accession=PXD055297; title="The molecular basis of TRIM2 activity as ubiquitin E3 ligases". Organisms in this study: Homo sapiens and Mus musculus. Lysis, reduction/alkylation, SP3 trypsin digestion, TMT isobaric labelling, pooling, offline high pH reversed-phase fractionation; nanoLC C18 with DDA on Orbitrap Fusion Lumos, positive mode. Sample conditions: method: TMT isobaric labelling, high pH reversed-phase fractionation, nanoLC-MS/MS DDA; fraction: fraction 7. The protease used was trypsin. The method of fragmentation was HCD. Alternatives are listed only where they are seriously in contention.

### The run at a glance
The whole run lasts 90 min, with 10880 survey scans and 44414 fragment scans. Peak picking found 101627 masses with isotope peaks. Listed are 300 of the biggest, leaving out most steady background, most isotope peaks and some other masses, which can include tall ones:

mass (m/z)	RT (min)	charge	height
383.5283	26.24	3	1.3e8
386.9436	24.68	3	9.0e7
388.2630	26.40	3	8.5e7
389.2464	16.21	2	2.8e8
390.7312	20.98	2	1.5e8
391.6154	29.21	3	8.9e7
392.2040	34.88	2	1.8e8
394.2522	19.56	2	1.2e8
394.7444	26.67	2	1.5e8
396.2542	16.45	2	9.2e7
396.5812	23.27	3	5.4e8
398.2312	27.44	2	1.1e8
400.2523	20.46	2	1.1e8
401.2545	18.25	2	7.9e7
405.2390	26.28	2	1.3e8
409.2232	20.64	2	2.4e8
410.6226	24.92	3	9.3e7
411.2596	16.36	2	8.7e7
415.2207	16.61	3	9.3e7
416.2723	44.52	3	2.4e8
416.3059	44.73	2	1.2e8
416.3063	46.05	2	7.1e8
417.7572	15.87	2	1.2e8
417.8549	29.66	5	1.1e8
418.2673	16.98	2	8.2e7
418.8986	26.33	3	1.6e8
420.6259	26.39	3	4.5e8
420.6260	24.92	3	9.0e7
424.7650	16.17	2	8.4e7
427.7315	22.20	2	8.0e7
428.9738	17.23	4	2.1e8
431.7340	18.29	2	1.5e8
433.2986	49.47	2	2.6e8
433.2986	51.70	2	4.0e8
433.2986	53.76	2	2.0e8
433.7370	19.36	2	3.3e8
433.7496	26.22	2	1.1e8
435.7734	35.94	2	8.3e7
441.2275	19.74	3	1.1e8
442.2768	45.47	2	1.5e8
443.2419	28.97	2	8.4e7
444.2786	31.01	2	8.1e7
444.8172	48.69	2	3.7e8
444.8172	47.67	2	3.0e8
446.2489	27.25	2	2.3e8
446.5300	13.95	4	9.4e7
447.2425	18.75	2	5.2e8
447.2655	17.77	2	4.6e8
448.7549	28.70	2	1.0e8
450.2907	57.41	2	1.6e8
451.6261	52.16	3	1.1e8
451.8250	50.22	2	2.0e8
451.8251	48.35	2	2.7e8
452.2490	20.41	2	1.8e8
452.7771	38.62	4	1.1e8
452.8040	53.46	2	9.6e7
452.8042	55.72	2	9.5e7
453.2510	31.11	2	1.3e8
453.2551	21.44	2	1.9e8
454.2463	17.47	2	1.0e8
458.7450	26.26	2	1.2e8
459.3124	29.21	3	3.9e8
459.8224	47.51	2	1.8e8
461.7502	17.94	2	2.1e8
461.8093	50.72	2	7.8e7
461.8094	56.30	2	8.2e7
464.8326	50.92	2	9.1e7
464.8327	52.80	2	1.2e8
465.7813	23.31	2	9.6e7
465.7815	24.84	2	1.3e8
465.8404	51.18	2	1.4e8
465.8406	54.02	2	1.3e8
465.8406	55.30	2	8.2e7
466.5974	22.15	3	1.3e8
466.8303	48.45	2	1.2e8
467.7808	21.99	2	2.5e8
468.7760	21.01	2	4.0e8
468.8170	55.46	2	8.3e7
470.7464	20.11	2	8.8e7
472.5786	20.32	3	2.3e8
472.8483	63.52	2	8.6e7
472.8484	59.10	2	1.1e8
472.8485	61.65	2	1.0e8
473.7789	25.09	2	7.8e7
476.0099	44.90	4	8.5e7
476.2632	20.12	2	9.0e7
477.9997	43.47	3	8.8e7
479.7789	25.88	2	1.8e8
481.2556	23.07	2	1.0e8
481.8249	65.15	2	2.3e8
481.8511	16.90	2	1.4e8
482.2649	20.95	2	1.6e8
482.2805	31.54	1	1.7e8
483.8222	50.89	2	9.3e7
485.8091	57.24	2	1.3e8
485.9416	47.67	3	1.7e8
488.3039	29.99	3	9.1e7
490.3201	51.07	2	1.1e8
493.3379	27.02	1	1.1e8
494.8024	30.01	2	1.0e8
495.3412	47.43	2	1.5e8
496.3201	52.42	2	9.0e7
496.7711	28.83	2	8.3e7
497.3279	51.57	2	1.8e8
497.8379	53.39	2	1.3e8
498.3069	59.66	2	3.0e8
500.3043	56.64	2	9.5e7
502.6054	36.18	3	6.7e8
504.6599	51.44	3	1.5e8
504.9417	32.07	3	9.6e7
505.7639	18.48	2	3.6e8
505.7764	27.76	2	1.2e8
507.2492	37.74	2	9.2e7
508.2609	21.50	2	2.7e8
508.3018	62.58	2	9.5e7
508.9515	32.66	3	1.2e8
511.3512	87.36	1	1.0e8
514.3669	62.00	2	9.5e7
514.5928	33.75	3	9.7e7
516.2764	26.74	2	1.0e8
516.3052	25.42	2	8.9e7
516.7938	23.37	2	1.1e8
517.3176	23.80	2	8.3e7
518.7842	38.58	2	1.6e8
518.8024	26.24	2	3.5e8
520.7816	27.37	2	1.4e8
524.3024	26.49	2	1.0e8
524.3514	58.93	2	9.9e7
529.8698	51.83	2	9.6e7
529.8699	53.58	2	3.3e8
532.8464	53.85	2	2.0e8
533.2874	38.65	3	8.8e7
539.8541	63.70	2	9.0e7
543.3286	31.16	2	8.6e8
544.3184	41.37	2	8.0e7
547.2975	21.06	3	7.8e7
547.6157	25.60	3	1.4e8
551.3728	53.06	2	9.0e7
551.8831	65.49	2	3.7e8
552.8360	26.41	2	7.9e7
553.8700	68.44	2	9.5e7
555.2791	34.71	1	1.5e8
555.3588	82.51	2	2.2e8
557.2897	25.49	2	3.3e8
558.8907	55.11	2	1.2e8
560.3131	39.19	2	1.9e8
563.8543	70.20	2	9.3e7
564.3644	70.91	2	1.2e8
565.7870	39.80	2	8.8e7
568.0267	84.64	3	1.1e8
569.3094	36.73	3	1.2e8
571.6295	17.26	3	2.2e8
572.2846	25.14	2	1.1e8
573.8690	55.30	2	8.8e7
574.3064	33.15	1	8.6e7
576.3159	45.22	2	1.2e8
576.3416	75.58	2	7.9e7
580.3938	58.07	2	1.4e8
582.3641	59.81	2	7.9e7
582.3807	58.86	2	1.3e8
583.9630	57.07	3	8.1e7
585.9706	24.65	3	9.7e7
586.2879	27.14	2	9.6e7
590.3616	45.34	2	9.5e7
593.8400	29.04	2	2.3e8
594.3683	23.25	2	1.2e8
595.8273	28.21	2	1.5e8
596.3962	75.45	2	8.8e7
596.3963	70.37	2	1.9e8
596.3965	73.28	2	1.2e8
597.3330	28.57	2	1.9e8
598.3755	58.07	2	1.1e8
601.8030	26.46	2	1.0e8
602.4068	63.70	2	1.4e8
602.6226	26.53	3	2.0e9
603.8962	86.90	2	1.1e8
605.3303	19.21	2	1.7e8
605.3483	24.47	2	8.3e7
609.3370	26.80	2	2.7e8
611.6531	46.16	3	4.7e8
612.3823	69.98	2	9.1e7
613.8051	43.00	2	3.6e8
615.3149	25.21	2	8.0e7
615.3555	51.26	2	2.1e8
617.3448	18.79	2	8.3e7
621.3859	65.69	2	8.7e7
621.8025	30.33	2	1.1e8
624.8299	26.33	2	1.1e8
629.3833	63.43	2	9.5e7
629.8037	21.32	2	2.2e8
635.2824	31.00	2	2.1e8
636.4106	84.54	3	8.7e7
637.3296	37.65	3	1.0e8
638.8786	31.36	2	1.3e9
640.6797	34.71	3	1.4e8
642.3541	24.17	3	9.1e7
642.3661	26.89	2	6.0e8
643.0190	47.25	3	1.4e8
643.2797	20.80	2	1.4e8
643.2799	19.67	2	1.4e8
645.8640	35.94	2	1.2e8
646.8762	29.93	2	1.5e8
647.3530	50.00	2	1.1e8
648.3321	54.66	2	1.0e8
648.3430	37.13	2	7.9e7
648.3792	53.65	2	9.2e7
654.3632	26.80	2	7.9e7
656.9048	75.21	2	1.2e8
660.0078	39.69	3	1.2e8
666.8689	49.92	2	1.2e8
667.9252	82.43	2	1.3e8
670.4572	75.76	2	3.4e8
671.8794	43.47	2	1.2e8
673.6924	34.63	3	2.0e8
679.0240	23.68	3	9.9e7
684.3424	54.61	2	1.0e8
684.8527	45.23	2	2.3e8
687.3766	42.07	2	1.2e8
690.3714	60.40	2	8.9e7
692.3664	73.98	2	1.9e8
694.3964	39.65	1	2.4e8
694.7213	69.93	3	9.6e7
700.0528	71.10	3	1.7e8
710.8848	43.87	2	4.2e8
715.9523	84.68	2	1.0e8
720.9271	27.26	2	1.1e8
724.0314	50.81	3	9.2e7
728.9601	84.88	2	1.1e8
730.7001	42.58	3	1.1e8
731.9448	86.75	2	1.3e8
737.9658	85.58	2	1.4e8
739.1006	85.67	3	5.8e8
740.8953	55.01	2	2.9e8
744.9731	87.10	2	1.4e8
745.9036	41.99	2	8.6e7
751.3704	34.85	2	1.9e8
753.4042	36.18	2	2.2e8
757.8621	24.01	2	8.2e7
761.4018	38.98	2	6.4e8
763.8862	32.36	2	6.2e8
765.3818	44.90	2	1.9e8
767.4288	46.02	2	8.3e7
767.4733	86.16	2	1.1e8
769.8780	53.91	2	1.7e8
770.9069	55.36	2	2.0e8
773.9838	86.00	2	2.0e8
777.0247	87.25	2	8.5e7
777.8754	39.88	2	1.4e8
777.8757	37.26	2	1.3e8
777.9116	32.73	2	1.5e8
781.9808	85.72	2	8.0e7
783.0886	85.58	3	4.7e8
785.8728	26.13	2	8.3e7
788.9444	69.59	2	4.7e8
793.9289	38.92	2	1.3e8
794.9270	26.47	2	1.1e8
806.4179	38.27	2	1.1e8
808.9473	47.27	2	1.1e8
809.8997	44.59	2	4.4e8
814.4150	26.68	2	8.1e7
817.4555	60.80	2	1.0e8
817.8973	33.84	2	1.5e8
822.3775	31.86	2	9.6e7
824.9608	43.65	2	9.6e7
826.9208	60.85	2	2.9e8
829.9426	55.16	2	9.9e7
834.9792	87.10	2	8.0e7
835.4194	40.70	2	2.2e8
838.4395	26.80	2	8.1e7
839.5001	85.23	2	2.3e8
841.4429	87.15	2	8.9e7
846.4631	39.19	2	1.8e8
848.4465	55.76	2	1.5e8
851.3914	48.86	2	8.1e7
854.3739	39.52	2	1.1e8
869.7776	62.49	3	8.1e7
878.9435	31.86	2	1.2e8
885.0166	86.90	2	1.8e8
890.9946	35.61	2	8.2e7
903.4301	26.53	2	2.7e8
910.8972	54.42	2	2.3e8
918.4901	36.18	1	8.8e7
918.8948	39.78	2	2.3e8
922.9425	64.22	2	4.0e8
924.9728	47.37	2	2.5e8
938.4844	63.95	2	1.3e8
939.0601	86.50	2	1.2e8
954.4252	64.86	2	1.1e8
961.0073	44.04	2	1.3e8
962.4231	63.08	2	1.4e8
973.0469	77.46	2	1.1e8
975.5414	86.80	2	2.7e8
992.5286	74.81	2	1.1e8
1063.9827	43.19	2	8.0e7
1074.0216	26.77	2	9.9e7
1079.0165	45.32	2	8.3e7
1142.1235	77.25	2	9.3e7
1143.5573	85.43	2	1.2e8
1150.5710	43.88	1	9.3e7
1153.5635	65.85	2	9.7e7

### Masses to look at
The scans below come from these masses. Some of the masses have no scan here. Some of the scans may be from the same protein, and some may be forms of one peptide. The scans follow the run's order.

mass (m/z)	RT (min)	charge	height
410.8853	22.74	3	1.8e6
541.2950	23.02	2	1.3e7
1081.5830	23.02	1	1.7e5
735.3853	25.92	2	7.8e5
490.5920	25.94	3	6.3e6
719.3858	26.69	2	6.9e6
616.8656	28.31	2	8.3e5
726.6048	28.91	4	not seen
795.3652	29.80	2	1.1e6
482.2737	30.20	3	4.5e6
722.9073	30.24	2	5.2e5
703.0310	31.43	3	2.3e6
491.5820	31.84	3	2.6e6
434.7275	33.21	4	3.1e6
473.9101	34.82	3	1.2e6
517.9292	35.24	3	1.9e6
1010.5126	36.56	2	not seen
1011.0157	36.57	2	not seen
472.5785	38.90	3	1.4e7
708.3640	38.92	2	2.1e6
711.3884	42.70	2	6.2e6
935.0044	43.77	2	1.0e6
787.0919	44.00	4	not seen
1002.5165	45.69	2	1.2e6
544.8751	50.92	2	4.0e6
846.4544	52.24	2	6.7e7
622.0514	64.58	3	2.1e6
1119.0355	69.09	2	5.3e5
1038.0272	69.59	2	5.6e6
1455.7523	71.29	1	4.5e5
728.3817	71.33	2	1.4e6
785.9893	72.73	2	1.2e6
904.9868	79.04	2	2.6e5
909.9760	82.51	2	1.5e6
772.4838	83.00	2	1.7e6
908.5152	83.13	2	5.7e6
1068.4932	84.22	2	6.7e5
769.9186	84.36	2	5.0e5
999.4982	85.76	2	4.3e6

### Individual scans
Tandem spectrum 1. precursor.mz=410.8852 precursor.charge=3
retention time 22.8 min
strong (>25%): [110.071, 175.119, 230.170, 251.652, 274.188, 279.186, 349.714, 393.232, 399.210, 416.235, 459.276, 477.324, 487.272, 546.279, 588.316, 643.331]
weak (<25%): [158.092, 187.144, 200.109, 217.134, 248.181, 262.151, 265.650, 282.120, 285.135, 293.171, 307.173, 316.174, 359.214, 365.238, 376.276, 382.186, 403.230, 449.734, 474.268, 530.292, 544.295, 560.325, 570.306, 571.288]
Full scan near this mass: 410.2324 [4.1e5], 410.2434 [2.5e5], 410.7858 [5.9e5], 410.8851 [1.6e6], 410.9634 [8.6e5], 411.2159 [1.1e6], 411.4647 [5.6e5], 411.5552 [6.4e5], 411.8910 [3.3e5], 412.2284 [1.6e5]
Marked peaks: y1 175.119, y2 262.151, y3 399.210, y3++ 200.109, y4 546.279, y5 643.331, b1 359.214, b2 416.235, b3 487.272, b4 588.316, y1-NH3 158.092, y3-NH3 382.186, b4-H2O 570.306, a3 459.276, a4 560.325, int FH 285.135, immonium H 110.071, tag ion 230.170
Interpretation: [+229.1629]-EGATPFHSR, 0.99
Source protein: Sodium- and chloride-dependent taurine transporter (Slc6a6, O35316)

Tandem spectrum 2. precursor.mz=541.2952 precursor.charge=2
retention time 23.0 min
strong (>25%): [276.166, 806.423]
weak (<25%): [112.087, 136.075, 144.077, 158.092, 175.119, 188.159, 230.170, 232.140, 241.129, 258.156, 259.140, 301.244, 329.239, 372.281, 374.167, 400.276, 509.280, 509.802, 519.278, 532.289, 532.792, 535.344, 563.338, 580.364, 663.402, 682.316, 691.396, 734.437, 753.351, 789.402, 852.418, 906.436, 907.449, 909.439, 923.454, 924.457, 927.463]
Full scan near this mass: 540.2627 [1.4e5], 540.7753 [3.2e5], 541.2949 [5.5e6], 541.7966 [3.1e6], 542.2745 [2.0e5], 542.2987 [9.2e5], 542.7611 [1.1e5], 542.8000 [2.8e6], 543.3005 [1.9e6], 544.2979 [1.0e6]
Marked peaks: y1 175.119, y2 276.166, y5 682.316, y6 753.351, b1 329.239, b2 400.276, b3 563.338, b4 691.396, b5 806.423, y1-NH3 158.092, y2-H2O 258.156, y2-NH3 259.140, y3-NH3 374.167, b5-NH3 789.402, a1 301.244, a2 372.281, a3 535.344, a4 663.402, p-H2O++ 532.289, immonium R-NH3 112.087, immonium Y 136.075, tag ion 230.170, p-H2O++ isotope 532.792
Interpretation: [+229.1629]-VAYQDTR, 0.99
Source protein: Nuclear pore membrane glycoprotein 210 (Nup210, Q9QY81)

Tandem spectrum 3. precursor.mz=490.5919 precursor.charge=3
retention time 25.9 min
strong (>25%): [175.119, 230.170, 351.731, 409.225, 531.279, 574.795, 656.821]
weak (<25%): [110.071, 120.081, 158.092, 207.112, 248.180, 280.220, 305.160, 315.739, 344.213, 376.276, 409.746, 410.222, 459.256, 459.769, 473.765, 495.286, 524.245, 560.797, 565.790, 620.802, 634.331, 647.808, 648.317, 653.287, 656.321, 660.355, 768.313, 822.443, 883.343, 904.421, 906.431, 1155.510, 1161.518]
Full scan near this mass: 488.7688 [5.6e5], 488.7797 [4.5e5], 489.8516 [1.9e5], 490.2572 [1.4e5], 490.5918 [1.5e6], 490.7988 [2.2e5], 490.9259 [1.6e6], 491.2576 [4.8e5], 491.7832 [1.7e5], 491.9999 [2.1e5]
Marked peaks: y1 175.119, y4 524.245, y5 653.287, y6 768.313, y7 883.343, b2++ 351.731, b4++ 473.765, b5++ 531.279, b6++ 574.795, y1-NH3 158.092, y2-NH3 305.160, b6-H2O++ 565.790, immonium F 120.081, tag ion 230.170
Interpretation: [+229.1629]-K[+229.1629]DDEDSFR, 0.99
Source protein: 5'-3' exoribonuclease 2 (Xrn2, Q9DBR1)

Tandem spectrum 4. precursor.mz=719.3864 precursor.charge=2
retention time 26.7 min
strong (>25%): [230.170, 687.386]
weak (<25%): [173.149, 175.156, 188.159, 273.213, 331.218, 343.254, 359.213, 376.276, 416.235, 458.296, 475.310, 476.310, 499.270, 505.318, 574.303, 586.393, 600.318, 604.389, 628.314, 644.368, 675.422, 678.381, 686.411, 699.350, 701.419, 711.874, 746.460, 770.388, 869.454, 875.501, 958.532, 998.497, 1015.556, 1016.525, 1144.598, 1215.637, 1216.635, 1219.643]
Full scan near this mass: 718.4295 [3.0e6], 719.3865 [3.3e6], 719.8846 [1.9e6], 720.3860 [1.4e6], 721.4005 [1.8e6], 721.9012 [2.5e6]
Marked peaks: y1 376.276, y2 505.318, y3 604.389, y4 675.422, y5 746.460, y6 875.501, b1 359.213, b2 416.235, y8-CH4SO 1015.556, b3-CH4SO 499.270, b4-CH4SO 628.314, b5-CH4SO 699.350, b6-CH4SO 770.388, b7-CH4SO 869.454, b8-CH4SO 998.497, a1 331.218, p-CH4SO++ 687.386, tag ion 230.170
Interpretation: [+229.1629]-EGM[+15.9949]EAAVEK[+229.1629], 0.99
Source protein: 5'-3' exoribonuclease 2 (Xrn2, Q9DBR1)

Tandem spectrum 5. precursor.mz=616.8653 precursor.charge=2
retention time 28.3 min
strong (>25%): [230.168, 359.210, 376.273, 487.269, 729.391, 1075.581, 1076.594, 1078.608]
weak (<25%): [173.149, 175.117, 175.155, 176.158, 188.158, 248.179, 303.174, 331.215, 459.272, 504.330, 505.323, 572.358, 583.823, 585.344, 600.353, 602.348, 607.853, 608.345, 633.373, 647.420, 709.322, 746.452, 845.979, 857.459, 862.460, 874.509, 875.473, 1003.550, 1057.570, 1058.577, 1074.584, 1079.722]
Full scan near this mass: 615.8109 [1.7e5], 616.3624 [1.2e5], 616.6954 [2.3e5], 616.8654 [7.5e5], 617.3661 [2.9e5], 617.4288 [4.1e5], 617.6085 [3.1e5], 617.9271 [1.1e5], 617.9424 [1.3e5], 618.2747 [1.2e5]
Marked peaks: no ion series assigned
Interpretation: no confident match

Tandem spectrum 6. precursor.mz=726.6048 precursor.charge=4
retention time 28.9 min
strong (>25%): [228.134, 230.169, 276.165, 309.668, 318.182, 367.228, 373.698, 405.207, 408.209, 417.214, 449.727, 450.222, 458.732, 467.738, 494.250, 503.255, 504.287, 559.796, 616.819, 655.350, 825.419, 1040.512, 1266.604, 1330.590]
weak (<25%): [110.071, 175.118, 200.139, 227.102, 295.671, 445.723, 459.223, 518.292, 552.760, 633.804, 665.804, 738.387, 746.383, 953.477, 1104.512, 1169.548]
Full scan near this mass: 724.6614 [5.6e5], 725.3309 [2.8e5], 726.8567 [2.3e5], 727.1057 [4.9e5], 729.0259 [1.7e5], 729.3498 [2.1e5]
Marked peaks: y1 175.118, y2 276.165, y3 405.207, y4 518.292, y5 655.350, y9 1104.512, y9++ 552.760, y11 1330.590, y11++ 665.804, b1 367.228, b2 504.287, b3++ 309.668, b4 746.383, b4++ 373.698, b5++ 417.214, b6++ 467.738, b7++ 503.255, b8++ 559.796, b9++ 616.819, y6-CH4SO 738.387, y7-CH4SO 825.419, y8-CH4SO 953.477, y9-CH4SO 1040.512, y10-CH4SO 1169.548, y11-CH4SO 1266.604, y11-CH4SO++ 633.804, b5-H2O++ 408.209, b6-H2O++ 458.732, b6-NH3++ 459.223, b7-H2O++ 494.250, int IN-CO 200.139, int PE 227.102, int IN 228.134, immonium H 110.071, tag ion 230.169
Interpretation: [+229.1629]-HHNQSTAINLNNPESQSM[+15.9949]HLETR, 0.99
Source protein: Eukaryotic translation initiation factor 3 subunit A (Eif3a, P23116)

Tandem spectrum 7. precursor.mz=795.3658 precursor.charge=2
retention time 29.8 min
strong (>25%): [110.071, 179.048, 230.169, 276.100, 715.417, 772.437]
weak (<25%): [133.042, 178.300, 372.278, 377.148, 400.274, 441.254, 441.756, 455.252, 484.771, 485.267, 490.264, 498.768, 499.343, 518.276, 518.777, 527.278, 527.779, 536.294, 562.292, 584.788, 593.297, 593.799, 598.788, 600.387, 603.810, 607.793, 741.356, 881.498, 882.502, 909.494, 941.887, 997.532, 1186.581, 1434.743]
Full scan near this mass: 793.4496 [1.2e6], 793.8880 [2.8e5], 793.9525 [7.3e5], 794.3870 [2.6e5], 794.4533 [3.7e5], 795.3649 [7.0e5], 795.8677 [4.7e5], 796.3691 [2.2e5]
Marked peaks: y1 179.048, y2 276.100, y3 377.148, b2 400.274, b3 499.343, b4 600.387, b5 715.417, b6 772.437, b7 909.494, b7++ 455.252, b8++ 498.768, b9++ 527.278, b9-H2O++ 518.276, a2 372.278, a7 881.498, immonium H 110.071, immonium C(cam) 133.042, tag ion 230.169
Interpretation: [+229.1629]-GIVTDGHSGC[+57.0215]TPC[+57.0215], 0.99
Source protein: Agrin (Agrn, A2ASQ1)

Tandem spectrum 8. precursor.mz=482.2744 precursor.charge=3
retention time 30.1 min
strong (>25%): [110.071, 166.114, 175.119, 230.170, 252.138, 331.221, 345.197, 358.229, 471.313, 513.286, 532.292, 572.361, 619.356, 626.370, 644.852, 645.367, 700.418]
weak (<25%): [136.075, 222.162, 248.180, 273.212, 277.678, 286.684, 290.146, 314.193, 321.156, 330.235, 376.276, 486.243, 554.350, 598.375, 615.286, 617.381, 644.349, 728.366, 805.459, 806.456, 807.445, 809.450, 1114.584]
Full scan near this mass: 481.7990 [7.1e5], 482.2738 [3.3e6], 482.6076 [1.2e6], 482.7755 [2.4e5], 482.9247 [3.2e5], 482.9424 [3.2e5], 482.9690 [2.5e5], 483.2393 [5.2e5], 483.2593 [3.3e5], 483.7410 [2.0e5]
Marked peaks: y1 175.119, y2 331.221, y2++ 166.114, y4++ 252.138, b1 358.229, b2 471.313, b3 572.361, b4 700.418, b8 1114.584, y2-NH3 314.193, y4-NH3 486.243, y5-NH3 615.286, y6-NH3 728.366, b3-H2O 554.350, a1 330.235, tag ion 230.170
Interpretation: [+229.1629]-QITQLEGDRR, 0.99
Source protein: Syntaxin-8 (Stx8, O88983)

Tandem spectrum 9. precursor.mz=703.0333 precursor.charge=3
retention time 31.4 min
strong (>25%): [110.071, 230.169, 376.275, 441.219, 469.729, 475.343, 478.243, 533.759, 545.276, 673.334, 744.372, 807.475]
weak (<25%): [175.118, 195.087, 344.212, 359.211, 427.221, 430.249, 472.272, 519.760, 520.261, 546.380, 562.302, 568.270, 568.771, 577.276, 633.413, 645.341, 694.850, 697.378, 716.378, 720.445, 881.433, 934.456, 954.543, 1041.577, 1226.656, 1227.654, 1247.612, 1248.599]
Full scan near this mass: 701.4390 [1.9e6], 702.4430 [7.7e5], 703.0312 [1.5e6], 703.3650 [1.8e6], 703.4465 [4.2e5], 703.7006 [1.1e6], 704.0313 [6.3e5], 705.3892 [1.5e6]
Marked peaks: y1 376.275, y2 475.343, y3 546.380, y4 633.413, y5 720.445, y6 807.475, y7 954.543, y8 1041.577, y10 1226.656, b1 359.211, b2 430.249, b3 545.276, b4 673.334, b5 744.372, b6 881.433, b6++ 441.219, b7++ 469.729, b8++ 533.759, b9++ 577.276, b9-H2O++ 568.270, a4 645.341, a5 716.378, int HG 195.087, immonium H 110.071, tag ion 230.169, b9-H2O++ isotope 568.771, y10 isotope 1227.654
Interpretation: [+229.1629]-EADQAHGQSFSSSAVK[+229.1629], 0.99
Source protein: Transmembrane protein 201 (Tmem201, A2A8U2)

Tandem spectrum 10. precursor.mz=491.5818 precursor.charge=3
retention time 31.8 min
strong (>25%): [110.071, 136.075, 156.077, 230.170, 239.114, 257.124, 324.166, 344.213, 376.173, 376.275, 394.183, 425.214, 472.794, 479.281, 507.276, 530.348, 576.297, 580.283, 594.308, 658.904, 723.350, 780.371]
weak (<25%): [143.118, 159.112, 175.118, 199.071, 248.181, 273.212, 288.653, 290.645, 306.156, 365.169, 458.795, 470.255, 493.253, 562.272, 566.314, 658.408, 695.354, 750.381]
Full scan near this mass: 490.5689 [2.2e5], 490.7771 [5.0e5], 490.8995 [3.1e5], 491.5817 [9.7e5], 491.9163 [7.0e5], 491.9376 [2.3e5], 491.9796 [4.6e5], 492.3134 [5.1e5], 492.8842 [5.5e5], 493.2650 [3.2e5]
Marked peaks: y1 156.077, y2 257.124, y3 394.183, y4 493.253, y5 580.283, y5++ 290.645, y7 750.381, b1 344.213, b2 507.276, b3 594.308, b4 723.350, b5 780.371, y2-H2O 239.114, y3-H2O 376.173, y5-H2O 562.272, b3-H2O 576.297, a2 479.281, a3 566.314, a4 695.354, int SVH-H2O 306.156, int SVH 324.166, int SVHT 425.214, immonium H 110.071, immonium Y 136.075, tag ion 230.170
Interpretation: [+229.1629]-NYSEGLSVHTH, 0.99
Source protein: Protein transport protein Sec31A (Sec31a, Q3UPL0)

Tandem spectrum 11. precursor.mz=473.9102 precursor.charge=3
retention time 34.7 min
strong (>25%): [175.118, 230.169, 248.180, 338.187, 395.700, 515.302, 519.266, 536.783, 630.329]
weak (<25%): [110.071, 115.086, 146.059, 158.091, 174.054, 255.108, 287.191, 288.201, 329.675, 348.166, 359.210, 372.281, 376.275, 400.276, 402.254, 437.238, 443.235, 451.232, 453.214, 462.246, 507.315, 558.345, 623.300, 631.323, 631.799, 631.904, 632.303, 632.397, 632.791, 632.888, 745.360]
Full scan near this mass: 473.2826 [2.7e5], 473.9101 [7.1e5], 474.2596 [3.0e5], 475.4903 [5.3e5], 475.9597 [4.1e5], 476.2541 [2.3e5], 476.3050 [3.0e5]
Marked peaks: y1 175.118, y3 462.246, y4 519.266, y5++ 338.187, y6++ 395.700, y7++ 453.214, b1 287.191, b2 400.276, b3 515.302, b4 630.329, b5 745.360, b6++ 451.232, b9++ 623.300, y1-NH3 158.091, y2-NH3 348.166, y5-NH3++ 329.675, a2 372.281, tag ion 230.169
Interpretation: [+229.1629]-GLDDDRGPW[+3.9949]R, 0.90
Source protein: Eukaryotic translation initiation factor 3 subunit A (Eif3a, P23116)

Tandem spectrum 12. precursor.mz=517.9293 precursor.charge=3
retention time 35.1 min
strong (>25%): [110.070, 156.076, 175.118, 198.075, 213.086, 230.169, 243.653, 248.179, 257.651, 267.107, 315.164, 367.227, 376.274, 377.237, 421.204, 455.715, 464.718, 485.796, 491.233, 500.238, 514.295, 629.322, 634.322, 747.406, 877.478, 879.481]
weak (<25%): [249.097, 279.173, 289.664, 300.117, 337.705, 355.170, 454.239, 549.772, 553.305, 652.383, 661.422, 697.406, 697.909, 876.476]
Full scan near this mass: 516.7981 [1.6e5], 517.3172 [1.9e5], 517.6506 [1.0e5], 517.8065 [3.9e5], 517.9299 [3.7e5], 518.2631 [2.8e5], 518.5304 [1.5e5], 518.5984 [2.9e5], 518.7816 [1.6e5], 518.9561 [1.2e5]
Marked peaks: y1 156.076, y3 355.170, y4 454.239, y5 553.305, b1 377.237, b2 514.295, b2++ 257.651, b3 629.322, b3++ 315.164, b5++ 421.204, b6++ 464.718, b7++ 500.238, b8++ 549.772, y2-NH3 267.107, b6-H2O++ 455.715, b7-H2O++ 491.233, int DP 213.086, int PDS 300.117, immonium H 110.070, tag ion 230.169
Interpretation: [+229.1629]-FHDPDSAVVAQH, 0.99
Source protein: Serine/arginine-rich splicing factor 11 (SRSF11, Q05519, Homo sapiens)

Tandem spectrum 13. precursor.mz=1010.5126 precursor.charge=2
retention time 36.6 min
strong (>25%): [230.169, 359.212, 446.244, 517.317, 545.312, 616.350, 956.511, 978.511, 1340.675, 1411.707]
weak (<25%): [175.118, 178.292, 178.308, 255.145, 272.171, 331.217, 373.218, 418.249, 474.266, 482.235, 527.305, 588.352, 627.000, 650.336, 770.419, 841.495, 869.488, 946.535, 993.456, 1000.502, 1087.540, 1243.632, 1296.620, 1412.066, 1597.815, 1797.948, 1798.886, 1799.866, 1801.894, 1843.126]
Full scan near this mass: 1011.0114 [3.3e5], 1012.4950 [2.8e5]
Marked peaks: y1 175.118, y2 272.171, y3 373.218, y4 474.266, b1 359.212, b2 446.244, b3 545.312, b4 616.350, b6 770.419, b7 869.488, b8 956.511, y2-NH3 255.145, y10-CH4SO 1000.502, y11-CH4SO 1087.540, y13-CH4SO 1243.632, y14-CH4SO 1340.675, y15-CH4SO 1411.707, y17-CH4SO 1597.815, b3-H2O 527.305, a1 331.217, a2 418.249, a3 517.317, a4 588.352, a7 841.495, p-CH4SO++ 978.511, tag ion 230.169
Interpretation: [+229.1629]-ESVAPGVSPTSASM[+15.9949]TTPR, 0.99
Source protein: Agrin (Agrn, A2ASQ1)

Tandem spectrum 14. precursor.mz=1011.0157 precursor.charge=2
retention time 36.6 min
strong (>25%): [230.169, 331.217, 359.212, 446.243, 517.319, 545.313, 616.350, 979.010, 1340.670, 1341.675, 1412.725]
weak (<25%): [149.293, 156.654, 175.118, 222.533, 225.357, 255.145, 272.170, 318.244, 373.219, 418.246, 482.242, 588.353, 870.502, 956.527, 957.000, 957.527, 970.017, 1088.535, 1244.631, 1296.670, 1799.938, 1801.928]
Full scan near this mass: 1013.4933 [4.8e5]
Marked peaks: y1 175.118, y2 272.170, y3 373.219, b1 359.212, b2 446.243, b3 545.313, b4 616.350, b8 956.527, y2-NH3 255.145, y14-CH4SO 1340.670, a1 331.217, a2 418.246, a3 517.319, a4 588.353, tag ion 230.169, b8 isotope 957.527, y14-CH4SO isotope 1341.675
Interpretation: [+229.1629]-ESVAPGVSPTSASM[+15.9949]TTPR with an M+1 precursor, 0.70; alternatively [+229.1629]-ESVAPGVSP[+15.9949]TSASMTTPR with an M+1 precursor, 0.10; alternatively [+229.1629]-ESVAP[+15.9949]GVSPTSASMTTPR with an M+1 precursor, 0.05
Source protein: Agrin (Agrn, A2ASQ1)

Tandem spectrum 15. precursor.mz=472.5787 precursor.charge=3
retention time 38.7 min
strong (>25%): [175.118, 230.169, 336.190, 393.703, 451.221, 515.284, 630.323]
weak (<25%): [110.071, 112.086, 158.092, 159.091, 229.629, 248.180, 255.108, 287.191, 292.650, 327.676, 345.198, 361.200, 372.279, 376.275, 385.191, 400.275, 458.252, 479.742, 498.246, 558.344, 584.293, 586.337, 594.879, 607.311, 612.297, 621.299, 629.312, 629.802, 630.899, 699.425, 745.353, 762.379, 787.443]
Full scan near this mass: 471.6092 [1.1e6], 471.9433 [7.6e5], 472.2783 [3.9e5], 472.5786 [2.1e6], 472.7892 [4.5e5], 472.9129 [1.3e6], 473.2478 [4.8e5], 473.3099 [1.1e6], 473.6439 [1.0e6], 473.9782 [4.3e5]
Against scan 11, the neutral mass is about 3.99 Da lighter. Shared peaks include scan 11's b1, b2, b4, b5 and y1. Shifted by that mass, divided by the ion's charge: that scan's y3 to 458.252, y5++ to 336.190, y6++ to 393.703.
Marked peaks: y1 175.118, y2 361.200, y3 458.252, y3++ 229.629, y5++ 336.190, y6++ 393.703, b1 287.191, b2 400.275, b4 630.323, b5 745.353, b7++ 479.742, y1-NH3 158.092, y4-NH3 498.246, y5-NH3++ 327.676, y6-NH3++ 385.191, b9-H2O++ 612.297, a2 372.279, immonium R-NH3 112.086, immonium W 159.091, tag ion 230.169
Interpretation: [+229.1629]-GLDDDRGPWR, 0.99
Source protein: Eukaryotic translation initiation factor 3 subunit A (Eif3a, P23116)

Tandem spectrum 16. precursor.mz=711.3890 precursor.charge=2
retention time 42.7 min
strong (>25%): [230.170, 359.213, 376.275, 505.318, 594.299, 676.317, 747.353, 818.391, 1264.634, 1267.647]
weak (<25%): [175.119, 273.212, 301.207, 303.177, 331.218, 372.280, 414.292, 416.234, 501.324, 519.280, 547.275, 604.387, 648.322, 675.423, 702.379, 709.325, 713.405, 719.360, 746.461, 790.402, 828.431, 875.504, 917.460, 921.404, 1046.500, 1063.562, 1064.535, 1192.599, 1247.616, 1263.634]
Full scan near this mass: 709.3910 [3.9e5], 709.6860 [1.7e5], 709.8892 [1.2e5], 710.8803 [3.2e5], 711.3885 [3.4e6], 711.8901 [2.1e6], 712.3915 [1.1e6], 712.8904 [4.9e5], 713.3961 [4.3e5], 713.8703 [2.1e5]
Relative to scan 4, the neutral mass is about 15.99 Da lighter. Shared peaks include scan 4's b1, b2, y1, y2, y3, y4, y5 and y6.
Marked peaks: y1 376.275, y2 505.318, y3 604.387, y4 675.423, y5 746.461, y6 875.504, y8 1063.562, b1 359.213, b2 416.234, b3 547.275, b4 676.317, b5 747.353, b6 818.391, b7 917.460, b8 1046.500, a1 331.218, a3 519.280, a4 648.322, a5 719.360, a6 790.402, p-H2O++ 702.379, tag ion 230.170
Interpretation: [+229.1629]-EGMEAAVEK[+229.1629], 0.99
Source protein: 5'-3' exoribonuclease 2 (Xrn2, Q9DBR1)

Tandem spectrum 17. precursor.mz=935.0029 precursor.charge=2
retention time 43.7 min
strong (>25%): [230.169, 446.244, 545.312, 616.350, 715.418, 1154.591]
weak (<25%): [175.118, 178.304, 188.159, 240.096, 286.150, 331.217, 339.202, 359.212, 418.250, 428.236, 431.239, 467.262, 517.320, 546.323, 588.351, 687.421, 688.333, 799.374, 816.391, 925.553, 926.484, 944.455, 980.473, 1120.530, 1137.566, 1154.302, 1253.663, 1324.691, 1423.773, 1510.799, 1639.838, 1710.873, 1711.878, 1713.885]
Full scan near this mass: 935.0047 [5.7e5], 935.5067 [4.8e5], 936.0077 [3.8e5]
Marked peaks: y1 175.118, y3 431.239, y6 688.333, y7 816.391, y8 944.455, y10 1154.591, y11 1253.663, y12 1324.691, y13 1423.773, y14 1510.799, b1 359.212, b2 446.244, b3 545.312, b4 616.350, b5 715.418, b7 925.553, y2-NH3 286.150, y7-NH3 799.374, y10-NH3 1137.566, b2-H2O 428.236, a1 331.217, a2 418.250, a3 517.320, a4 588.351, a5 687.421, p-NH3++ 926.484, int PLQ 339.202, int PLQQ 467.262, tag ion 230.169
Interpretation: [+229.1629]-ESVAVPLQQGAEQQR, 0.99
Source protein: Protein transport protein Sec31A (Sec31a, Q3UPL0)

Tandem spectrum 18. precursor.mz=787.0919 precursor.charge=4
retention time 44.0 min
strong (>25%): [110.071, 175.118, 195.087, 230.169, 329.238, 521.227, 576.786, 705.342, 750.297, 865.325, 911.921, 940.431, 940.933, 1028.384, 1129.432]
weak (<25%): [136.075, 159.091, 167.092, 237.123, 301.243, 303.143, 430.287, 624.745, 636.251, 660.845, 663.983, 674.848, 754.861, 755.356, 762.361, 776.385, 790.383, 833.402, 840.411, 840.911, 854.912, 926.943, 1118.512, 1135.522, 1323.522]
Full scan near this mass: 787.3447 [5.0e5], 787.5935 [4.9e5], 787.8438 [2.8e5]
Marked peaks: y1 175.118, y3 521.227, y4 636.251, y5 750.297, y6 865.325, y7 1028.384, y8 1129.432, y10 1323.522, b1 329.238, b2 430.287, b4 705.342, b5 762.361, b6 833.402, b8++ 576.786, b10++ 674.848, b11++ 754.861, b12++ 790.383, b14++ 911.921, b15++ 940.431, y9-H2O++ 624.745, a1 301.243, int GH-CO 167.092, int GH 195.087, immonium H 110.071, immonium Y 136.075, immonium W 159.091, tag ion 230.169, b15++ isotope 940.933
Interpretation: [+229.1629]-VTC[+57.0215]DGAYRPVC[+57.0215]AQDGHTYDNDC[+57.0215]WR, 0.99
Source protein: Agrin (Agrn, A2ASQ1)

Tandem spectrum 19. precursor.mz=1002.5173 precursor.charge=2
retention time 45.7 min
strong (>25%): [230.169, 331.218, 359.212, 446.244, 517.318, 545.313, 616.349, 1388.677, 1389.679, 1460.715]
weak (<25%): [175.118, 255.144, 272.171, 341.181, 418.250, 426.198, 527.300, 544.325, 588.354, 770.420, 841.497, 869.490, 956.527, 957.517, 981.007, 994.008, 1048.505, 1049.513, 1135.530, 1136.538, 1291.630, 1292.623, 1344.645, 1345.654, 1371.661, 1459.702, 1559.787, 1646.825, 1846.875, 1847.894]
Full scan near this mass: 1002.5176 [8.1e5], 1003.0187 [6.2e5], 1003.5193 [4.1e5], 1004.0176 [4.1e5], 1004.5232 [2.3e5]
Compared with scan 13, the neutral mass is about 15.99 Da lighter. Recurring here: scan 13's b2, b3, b4, b6, b7, b8, y1 and y2.
Marked peaks: y1 175.118, y2 272.171, y10 1048.505, y11 1135.530, y13 1291.630, y14 1388.677, b1 359.212, b2 446.244, b3 545.313, b4 616.349, b6 770.420, b7 869.490, b8 956.527, y2-NH3 255.144, y14-NH3 1371.661, b3-H2O 527.300, a1 331.218, a2 418.250, a3 517.318, a4 588.354, a7 841.497, p-NH3++ 994.008, int PGVS 341.181, tag ion 230.169, y10 isotope 1049.513, y11 isotope 1136.538, y13 isotope 1292.623
Interpretation: [+229.1629]-ESVAPGVSPTSASMTTPR, 0.99
Source protein: Agrin (Agrn, A2ASQ1)

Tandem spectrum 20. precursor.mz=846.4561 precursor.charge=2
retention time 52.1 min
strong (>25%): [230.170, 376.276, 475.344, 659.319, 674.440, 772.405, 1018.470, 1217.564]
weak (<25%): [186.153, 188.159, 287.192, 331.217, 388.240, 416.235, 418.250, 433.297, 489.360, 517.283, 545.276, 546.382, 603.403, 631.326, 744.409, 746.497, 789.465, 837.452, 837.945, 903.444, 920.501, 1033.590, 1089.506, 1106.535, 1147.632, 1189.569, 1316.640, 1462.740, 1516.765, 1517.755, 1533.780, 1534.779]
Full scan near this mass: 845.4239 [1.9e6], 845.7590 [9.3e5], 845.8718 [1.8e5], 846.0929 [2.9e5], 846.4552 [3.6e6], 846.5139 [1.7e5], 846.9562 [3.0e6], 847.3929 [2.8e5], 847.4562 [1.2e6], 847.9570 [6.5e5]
Marked peaks: y1 376.276, y2 475.344, y3 603.403, y4 674.440, y5 789.465, y6 920.501, y7 1033.590, y8 1147.632, b1 287.192, b2 416.235, b3 545.276, b4 659.319, b5 772.405, b6 903.444, b7 1018.470, b8 1089.506, b9 1217.564, b10 1316.640, a2 388.240, a3 517.283, a4 631.326, a5 744.409, a9 1189.569, p-H2O++ 837.452, p-NH3++ 837.945, tag ion 230.170
Interpretation: [+229.1629]-GEENLMDAQVK[+229.1629], 0.99
Source protein: T-complex protein 1 subunit theta (Cct8, P42932)

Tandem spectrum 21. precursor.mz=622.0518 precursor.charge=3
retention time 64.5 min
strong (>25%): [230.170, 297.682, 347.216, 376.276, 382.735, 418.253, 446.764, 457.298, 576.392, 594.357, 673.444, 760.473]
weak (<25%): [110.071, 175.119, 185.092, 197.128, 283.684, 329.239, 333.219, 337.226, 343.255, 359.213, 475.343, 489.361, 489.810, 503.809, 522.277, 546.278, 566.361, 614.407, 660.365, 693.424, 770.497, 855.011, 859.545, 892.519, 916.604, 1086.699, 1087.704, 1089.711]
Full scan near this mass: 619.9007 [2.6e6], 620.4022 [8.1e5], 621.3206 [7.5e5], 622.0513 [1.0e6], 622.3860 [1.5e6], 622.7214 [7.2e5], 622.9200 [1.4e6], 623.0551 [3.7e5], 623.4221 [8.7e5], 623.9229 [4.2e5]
Marked peaks: y1 376.276, y2 489.361, y3 576.392, y4 673.444, y4++ 337.226, y5 760.473, y6 859.545, b1 343.255, b2 457.298, b3 594.357, b3++ 297.682, b4 693.424, b4++ 347.216, b5++ 382.735, b6++ 418.253, b7 892.519, b7++ 446.764, a3 566.361, int SP 185.092, immonium H 110.071, tag ion 230.170
Interpretation: [+229.1629]-LNHVAAGLVSPSLK[+229.1629], 0.99
Source protein: Serine/arginine-rich splicing factor 11 (SRSF11, Q05519, Homo sapiens)

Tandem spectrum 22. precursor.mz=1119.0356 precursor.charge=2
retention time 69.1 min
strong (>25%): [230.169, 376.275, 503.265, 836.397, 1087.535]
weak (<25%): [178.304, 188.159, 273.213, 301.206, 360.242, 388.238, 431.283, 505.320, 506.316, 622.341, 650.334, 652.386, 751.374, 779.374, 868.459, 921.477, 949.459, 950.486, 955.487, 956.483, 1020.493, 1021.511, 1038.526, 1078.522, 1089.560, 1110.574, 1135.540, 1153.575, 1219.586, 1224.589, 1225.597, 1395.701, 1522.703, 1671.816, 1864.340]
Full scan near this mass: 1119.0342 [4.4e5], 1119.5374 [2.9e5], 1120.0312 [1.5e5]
Marked peaks: y1 376.275, y2 505.320, y3 652.386, y5 868.459, y6 955.487, b1 301.206, b2 388.238, b3 503.265, b4 650.334, b5 779.374, b6 836.397, b9 1135.540, y7-CH4SO 1038.526, y9-CH4SO 1224.589, a1 273.213, a2 360.242, a4 622.341, tag ion 230.169, y6 isotope 956.483
Interpretation: [+229.1629]-ASDFEGIADM[+15.9949]SSEFEK[+229.1629], 0.99
Source protein: 5'-3' exoribonuclease 2 (Xrn2, Q9DBR1)

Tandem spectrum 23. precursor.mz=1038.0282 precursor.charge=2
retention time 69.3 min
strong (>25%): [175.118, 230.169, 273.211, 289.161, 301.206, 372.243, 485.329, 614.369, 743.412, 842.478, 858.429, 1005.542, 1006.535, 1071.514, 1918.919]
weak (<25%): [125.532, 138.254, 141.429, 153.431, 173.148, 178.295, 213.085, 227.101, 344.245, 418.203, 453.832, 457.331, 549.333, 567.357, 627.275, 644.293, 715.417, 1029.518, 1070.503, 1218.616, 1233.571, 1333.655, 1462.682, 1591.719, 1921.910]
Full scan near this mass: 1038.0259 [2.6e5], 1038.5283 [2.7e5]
Marked peaks: y1 175.118, y2 289.161, y3 418.203, y5 644.293, y7 858.429, y9 1070.503, y10 1233.571, b1 301.206, b2 372.243, b3 485.329, b4 614.369, b5 743.412, b6 842.478, b7 1005.542, y5-NH3 627.275, a1 273.211, a2 344.245, a3 457.331, a5 715.417, p-NH3++ 1029.518, int PD 213.085, int PE 227.101, tag ion 230.169, y9 isotope 1071.514
Interpretation: [+229.1629]-AALEEVYPDLTPEENR, 0.99
Source protein: 5'-3' exoribonuclease 2 (Xrn2, Q9DBR1)

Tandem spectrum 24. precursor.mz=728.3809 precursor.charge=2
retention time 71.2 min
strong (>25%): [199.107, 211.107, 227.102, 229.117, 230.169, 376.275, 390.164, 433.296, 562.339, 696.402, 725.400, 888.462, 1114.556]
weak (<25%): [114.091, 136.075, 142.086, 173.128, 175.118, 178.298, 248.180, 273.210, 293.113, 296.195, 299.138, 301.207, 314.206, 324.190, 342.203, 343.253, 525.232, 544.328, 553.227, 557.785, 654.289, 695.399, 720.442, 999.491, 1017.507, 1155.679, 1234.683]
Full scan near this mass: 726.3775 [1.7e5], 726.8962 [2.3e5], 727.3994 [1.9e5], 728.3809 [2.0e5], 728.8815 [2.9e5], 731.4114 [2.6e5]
Marked peaks: y1 376.275, y2 433.296, y3 562.339, y4 725.400, y5 888.462, y6 1017.507, y7 1114.556, y7++ 557.785, b1 142.086, b2 229.117, b3 342.203, y3-H2O 544.328, y6-H2O 999.491, b2-H2O 211.107, b3-H2O 324.190, a1 114.091, a3 314.206, int PE-CO 199.107, int PE 227.102, int EY 293.113, int PEY 390.164, int PEYY 553.227, immonium Y 136.075, tag ion 230.169
Interpretation: [+42.0106]-VSIPEYYEGK[+229.1629], 0.99
Source protein: Fatty acyl-CoA reductase 1 (Far1, Q922J9)

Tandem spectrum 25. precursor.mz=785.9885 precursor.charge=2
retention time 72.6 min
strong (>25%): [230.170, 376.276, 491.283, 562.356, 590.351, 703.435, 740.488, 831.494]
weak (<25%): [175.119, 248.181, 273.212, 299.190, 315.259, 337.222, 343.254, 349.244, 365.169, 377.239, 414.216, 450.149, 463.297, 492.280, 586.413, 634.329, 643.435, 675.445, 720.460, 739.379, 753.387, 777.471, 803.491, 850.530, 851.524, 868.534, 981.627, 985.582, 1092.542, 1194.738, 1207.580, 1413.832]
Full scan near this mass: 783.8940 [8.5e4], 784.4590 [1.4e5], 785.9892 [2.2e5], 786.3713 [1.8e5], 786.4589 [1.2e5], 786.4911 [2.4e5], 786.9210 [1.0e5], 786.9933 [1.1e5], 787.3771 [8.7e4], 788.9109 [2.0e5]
Marked peaks: y1 376.276, y3 586.413, y4 643.435, y5 740.488, y7 981.627, y9 1194.738, b1 377.239, b2 491.283, b3 590.351, b4 703.435, b5 831.494, y6-NH3 851.524, a1 349.244, a3 562.356, p-NH3++ 777.471, tag ion 230.170
Interpretation: [+229.1629]-FNVIQPGPIK[+229.1629], 0.99
Source protein: 2,4-dienoyl-CoA reductase [(3E)-enoyl-CoA-producing], mitochondrial (DECR1, Q16698, Homo sapiens)

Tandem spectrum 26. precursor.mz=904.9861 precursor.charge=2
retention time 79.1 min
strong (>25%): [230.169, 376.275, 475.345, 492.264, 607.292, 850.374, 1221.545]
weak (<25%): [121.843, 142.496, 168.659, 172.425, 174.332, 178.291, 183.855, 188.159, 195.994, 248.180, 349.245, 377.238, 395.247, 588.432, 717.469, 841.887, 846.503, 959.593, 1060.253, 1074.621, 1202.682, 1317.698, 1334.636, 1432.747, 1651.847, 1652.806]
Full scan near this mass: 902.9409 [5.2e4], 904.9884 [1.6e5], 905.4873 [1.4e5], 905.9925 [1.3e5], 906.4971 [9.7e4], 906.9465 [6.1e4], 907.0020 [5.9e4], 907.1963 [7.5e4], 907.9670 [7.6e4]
Marked peaks: y1 376.275, y2 475.345, y3 588.432, y4 717.469, y5 846.503, y6 959.593, y7 1074.621, y8 1202.682, y9 1317.698, y10 1432.747, b1 377.238, b2 492.264, b3 607.292, b5 850.374, b8 1221.545, b9 1334.636, a1 349.245, tag ion 230.169
Interpretation: [+229.1629]-FN[+0.9840]DQDIEEIVK[+229.1629], 0.99
Source protein: RNA polymerase-associated protein RTF1 homolog (Rtf1, A2AQ19)

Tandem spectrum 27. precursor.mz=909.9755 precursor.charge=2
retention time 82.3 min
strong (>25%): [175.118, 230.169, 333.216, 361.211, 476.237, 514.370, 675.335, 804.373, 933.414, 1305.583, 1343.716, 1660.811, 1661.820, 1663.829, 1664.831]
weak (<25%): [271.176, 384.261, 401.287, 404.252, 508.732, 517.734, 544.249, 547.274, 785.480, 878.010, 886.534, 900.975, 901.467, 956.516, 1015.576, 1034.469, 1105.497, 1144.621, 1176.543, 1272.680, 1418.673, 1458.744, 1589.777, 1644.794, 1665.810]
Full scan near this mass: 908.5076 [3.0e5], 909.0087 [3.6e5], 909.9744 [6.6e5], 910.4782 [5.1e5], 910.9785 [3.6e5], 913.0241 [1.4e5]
Marked peaks: y1 175.118, y3 401.287, y4 514.370, y7 785.480, y8 886.534, y9 1015.576, y10 1144.621, y11 1272.680, y12 1343.716, y13 1458.744, b1 361.211, b2 476.237, b3 547.274, b4 675.335, b5 804.373, b6 933.414, b7 1034.469, b8 1105.497, b9 1176.543, b10 1305.583, b11 1418.673, y2-NH3 271.176, y3-NH3 384.261, a1 333.216, p-H2O++ 900.975, p-NH3++ 901.467, tag ion 230.169
Interpretation: [+229.1629]-MDAQEETAAEILLR, 0.99
Source protein: EMILIN-1 (Emilin1, Q99K41)

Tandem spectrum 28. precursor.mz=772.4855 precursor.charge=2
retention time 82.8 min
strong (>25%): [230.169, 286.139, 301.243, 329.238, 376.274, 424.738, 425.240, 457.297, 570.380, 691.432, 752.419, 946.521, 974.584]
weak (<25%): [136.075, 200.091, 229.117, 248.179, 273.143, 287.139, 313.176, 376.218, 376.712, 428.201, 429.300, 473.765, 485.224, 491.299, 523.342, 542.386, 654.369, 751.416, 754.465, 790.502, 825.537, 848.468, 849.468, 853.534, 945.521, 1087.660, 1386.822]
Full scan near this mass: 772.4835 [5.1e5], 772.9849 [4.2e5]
Marked peaks: y1 376.274, y2 523.342, y4 691.432, y5 790.502, y7 974.584, y8 1087.660, b1 329.238, b2 457.297, b3 570.380, b5 754.465, b6 853.534, a1 301.243, a2 429.300, a3 542.386, a6 825.537, tag ion 230.169
Interpretation: [+229.1629]-VQLPSVPAFK[+229.1629], 0.99
Source protein: Agrin (Agrn, A2ASQ1)

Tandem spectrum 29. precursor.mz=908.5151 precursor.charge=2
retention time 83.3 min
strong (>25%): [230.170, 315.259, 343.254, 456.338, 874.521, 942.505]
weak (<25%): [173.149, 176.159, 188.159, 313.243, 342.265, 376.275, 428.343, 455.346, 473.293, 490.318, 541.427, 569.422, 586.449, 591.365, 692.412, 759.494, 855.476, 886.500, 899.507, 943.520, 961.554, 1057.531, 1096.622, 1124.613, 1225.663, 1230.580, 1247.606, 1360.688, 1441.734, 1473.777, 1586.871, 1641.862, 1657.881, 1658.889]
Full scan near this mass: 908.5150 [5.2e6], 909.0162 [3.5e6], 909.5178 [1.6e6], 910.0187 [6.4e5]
Marked peaks: y1 376.275, y2 490.318, y3 591.365, y4 692.412, y5 855.476, y6 942.505, y7 1057.531, y8 1247.606, y9 1360.688, y10 1473.777, b1 343.254, b2 456.338, b3 569.422, b4 759.494, b5 874.521, b6 961.554, b7 1124.613, b8 1225.663, y2-NH3 473.293, y8-NH3 1230.580, a1 315.259, a2 428.343, a3 541.427, a7 1096.622, p-H2O++ 899.507, tag ion 230.170
Interpretation: [+229.1629]-LIIW[+3.9949]DSYTTNK[+229.1629], 0.90
Source protein: Guanine nucleotide-binding protein G(I)/G(S)/G(T) subunit beta-1 (Gnb1, P62874) (or a close relative)

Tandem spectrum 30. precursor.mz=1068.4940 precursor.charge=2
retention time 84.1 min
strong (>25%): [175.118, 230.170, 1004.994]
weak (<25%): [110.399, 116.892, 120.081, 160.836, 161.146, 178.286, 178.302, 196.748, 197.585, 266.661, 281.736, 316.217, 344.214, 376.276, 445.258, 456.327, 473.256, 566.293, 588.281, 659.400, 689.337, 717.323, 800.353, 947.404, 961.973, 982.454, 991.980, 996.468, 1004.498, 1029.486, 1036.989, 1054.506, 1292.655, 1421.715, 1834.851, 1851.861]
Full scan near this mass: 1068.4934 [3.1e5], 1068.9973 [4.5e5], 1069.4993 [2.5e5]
Marked peaks: y1 175.118, y4 566.293, b1 344.214, b2 473.256, b3 588.281, b4 717.323, a1 316.217, a2 445.258, immonium F 120.081, tag ion 230.170
Interpretation: [+229.1629]-NEDEM[+15.9949]M[+15.9949]VAIFEYIDR, 0.90
Source protein: 5'-3' exoribonuclease 2 (Xrn2, Q9DBR1)

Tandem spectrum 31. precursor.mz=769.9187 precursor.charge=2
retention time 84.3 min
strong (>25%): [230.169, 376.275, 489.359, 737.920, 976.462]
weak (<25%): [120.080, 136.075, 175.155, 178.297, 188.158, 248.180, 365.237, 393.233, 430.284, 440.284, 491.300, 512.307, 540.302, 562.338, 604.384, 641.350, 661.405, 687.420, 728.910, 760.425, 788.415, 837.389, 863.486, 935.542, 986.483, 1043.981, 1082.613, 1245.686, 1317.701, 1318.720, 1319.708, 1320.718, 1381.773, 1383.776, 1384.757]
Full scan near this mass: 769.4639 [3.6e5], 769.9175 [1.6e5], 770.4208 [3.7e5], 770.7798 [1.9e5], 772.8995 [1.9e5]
Marked peaks: y1 376.275, y2 489.359, y3 604.384, b1 393.233, b2 540.302, b3 641.350, b4 788.415, y4-CH4SO 687.420, y6-CH4SO 935.542, b6-CH4SO 986.483, a1 365.237, a2 512.307, a4 760.425, p-CH4SO++ 737.920, immonium F 120.080, immonium Y 136.075, tag ion 230.169
Interpretation: [+229.1629]-YFTFM[+15.9949]DLK[+229.1629], 0.99
Source protein: Nuclear pore membrane glycoprotein 210 (Nup210, Q9QY81)

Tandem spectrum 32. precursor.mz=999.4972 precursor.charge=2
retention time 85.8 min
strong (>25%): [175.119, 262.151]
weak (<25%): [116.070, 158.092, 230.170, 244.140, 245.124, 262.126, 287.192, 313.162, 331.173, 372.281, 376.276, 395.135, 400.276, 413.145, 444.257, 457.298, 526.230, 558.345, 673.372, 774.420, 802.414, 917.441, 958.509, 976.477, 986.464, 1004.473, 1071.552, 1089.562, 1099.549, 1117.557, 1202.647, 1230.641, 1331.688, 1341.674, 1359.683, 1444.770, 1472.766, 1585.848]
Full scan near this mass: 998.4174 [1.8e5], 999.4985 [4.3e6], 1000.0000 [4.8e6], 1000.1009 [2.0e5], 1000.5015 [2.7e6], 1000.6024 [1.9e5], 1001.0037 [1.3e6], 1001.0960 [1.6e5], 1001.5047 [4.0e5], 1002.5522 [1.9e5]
Marked peaks: y1 175.119, y2 262.151, y3 413.145, y4 526.230, b1 287.192, b2 400.276, b3 457.298, b4 558.345, b5 673.372, b6 802.414, b7 917.441, b8 1004.473, b9 1117.557, b10 1230.641, b11 1359.683, b12 1472.766, b13 1585.848, y1-NH3 158.092, y2-H2O 244.140, y2-NH3 245.124, y3-H2O 395.135, b8-H2O 986.464, b9-H2O 1099.549, b11-H2O 1341.674, a2 372.281, a6 774.420, a8 976.477, a9 1089.562, a10 1202.647, a11 1331.688, a12 1444.770, tag ion 230.170
Interpretation: [+229.1629]-GLGTDEDSLIEIIC[+47.9847]SR, 0.90
Source protein: Annexin A2 (ANXA2, P07355, Homo sapiens) (or a close relative)

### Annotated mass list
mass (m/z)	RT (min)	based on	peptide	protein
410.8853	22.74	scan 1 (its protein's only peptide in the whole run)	[+229.1629]-EGATPFHSR	Slc6a6 (rests on one peptide)
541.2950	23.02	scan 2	[+229.1629]-VAYQDTR	Nup210
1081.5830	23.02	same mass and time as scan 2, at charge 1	[+229.1629]-VAYQDTR	Nup210
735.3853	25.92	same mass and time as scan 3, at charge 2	[+229.1629]-K[+229.1629]DDEDSFR	Xrn2
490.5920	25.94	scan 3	[+229.1629]-K[+229.1629]DDEDSFR	Xrn2
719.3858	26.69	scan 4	[+229.1629]-EGM[+15.9949]EAAVEK[+229.1629]	Xrn2
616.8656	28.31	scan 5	unlabelled	-
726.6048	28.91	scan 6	[+229.1629]-HHNQSTAINLNNPESQSM[+15.9949]HLETR	Eif3a
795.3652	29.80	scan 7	[+229.1629]-GIVTDGHSGC[+57.0215]TPC[+57.0215]	Agrn
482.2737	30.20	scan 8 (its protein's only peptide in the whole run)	[+229.1629]-QITQLEGDRR	Stx8 (rests on one peptide)
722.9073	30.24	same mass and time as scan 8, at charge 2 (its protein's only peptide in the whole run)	[+229.1629]-QITQLEGDRR	Stx8 (rests on one peptide)
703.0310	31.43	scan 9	[+229.1629]-EADQAHGQSFSSSAVK[+229.1629]	Tmem201
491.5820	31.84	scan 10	[+229.1629]-NYSEGLSVHTH	Sec31a
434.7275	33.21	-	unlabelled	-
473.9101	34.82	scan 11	[+229.1629]-GLDDDRGPW[+3.9949]R	Eif3a
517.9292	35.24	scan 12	[+229.1629]-FHDPDSAVVAQH	SRSF11
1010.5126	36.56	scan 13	[+229.1629]-ESVAPGVSPTSASM[+15.9949]TTPR	Agrn
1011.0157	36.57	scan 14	[+229.1629]-ESVAPGVSPTSASM[+15.9949]TTPR with an M+1 precursor (site uncertain)	Agrn
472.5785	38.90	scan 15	[+229.1629]-GLDDDRGPWR	Eif3a
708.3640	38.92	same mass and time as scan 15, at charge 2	[+229.1629]-GLDDDRGPWR	Eif3a
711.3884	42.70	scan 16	[+229.1629]-EGMEAAVEK[+229.1629]	Xrn2
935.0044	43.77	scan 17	[+229.1629]-ESVAVPLQQGAEQQR	Sec31a
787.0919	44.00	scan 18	[+229.1629]-VTC[+57.0215]DGAYRPVC[+57.0215]AQDGHTYDNDC[+57.0215]WR	Agrn
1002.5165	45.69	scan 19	[+229.1629]-ESVAPGVSPTSASMTTPR	Agrn
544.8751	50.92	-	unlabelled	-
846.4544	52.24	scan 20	[+229.1629]-GEENLMDAQVK[+229.1629]	Cct8
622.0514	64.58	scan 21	[+229.1629]-LNHVAAGLVSPSLK[+229.1629]	SRSF11
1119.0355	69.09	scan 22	[+229.1629]-ASDFEGIADM[+15.9949]SSEFEK[+229.1629]	Xrn2
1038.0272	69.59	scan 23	[+229.1629]-AALEEVYPDLTPEENR	Xrn2
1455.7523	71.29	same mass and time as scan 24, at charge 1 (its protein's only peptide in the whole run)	[+42.0106]-VSIPEYYEGK[+229.1629]	Far1 (rests on one peptide)
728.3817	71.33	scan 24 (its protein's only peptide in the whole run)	[+42.0106]-VSIPEYYEGK[+229.1629]	Far1 (rests on one peptide)
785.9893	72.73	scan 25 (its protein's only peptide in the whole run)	[+229.1629]-FNVIQPGPIK[+229.1629]	DECR1 (rests on one peptide)
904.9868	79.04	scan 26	[+229.1629]-FN[+0.9840]DQDIEEIVK[+229.1629]	Rtf1
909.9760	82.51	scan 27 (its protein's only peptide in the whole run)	[+229.1629]-MDAQEETAAEILLR	Emilin1 (rests on one peptide)
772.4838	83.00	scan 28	[+229.1629]-VQLPSVPAFK[+229.1629]	Agrn
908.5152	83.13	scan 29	[+229.1629]-LIIW[+3.9949]DSYTTNK[+229.1629]	Gnb1 (or a close relative)
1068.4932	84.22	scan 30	[+229.1629]-NEDEM[+15.9949]M[+15.9949]VAIFEYIDR	Xrn2
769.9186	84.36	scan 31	[+229.1629]-YFTFM[+15.9949]DLK[+229.1629]	Nup210
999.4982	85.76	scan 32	[+229.1629]-GLGTDEDSLIEIIC[+47.9847]SR	ANXA2 (or a close relative)

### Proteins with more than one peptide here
- Scans 2 and 31: 2 peptides of Nuclear pore membrane glycoprotein 210 (Nup210, Q9QY81). These scans cover residues 935-941 and 1013-1020 of its 1886 residues.
- Scans 3, 4, 16, 22, 23 and 30: 5 peptides of 5'-3' exoribonuclease 2 (Xrn2, Q9DBR1). These scans cover residues 73-87, 124-132, 408-415, 572-587 and 660-675 of its 951 residues.
- Scans 6, 11 and 15: 2 peptides of Eukaryotic translation initiation factor 3 subunit A (Eif3a, P23116). These scans cover residues 211-233 and 1082-1091 of its 1344 residues.
- Scans 7, 13, 14, 18, 19 and 28: 4 peptides of Agrin (Agrn, A2ASQ1). These scans cover residues 314-337, 730-742, 866-883 and 1251-1260 of its 1950 residues.
- Scans 10 and 17: 2 peptides of Protein transport protein Sec31A (Sec31a, Q3UPL0). These scans cover residues 408-422 and 1191-1201 of its 1230 residues.
- Scans 12 and 21: 2 peptides of Serine/arginine-rich splicing factor 11 (SRSF11, Q05519, Homo sapiens). These scans cover residues 83-94 and 198-211 of its 484 residues.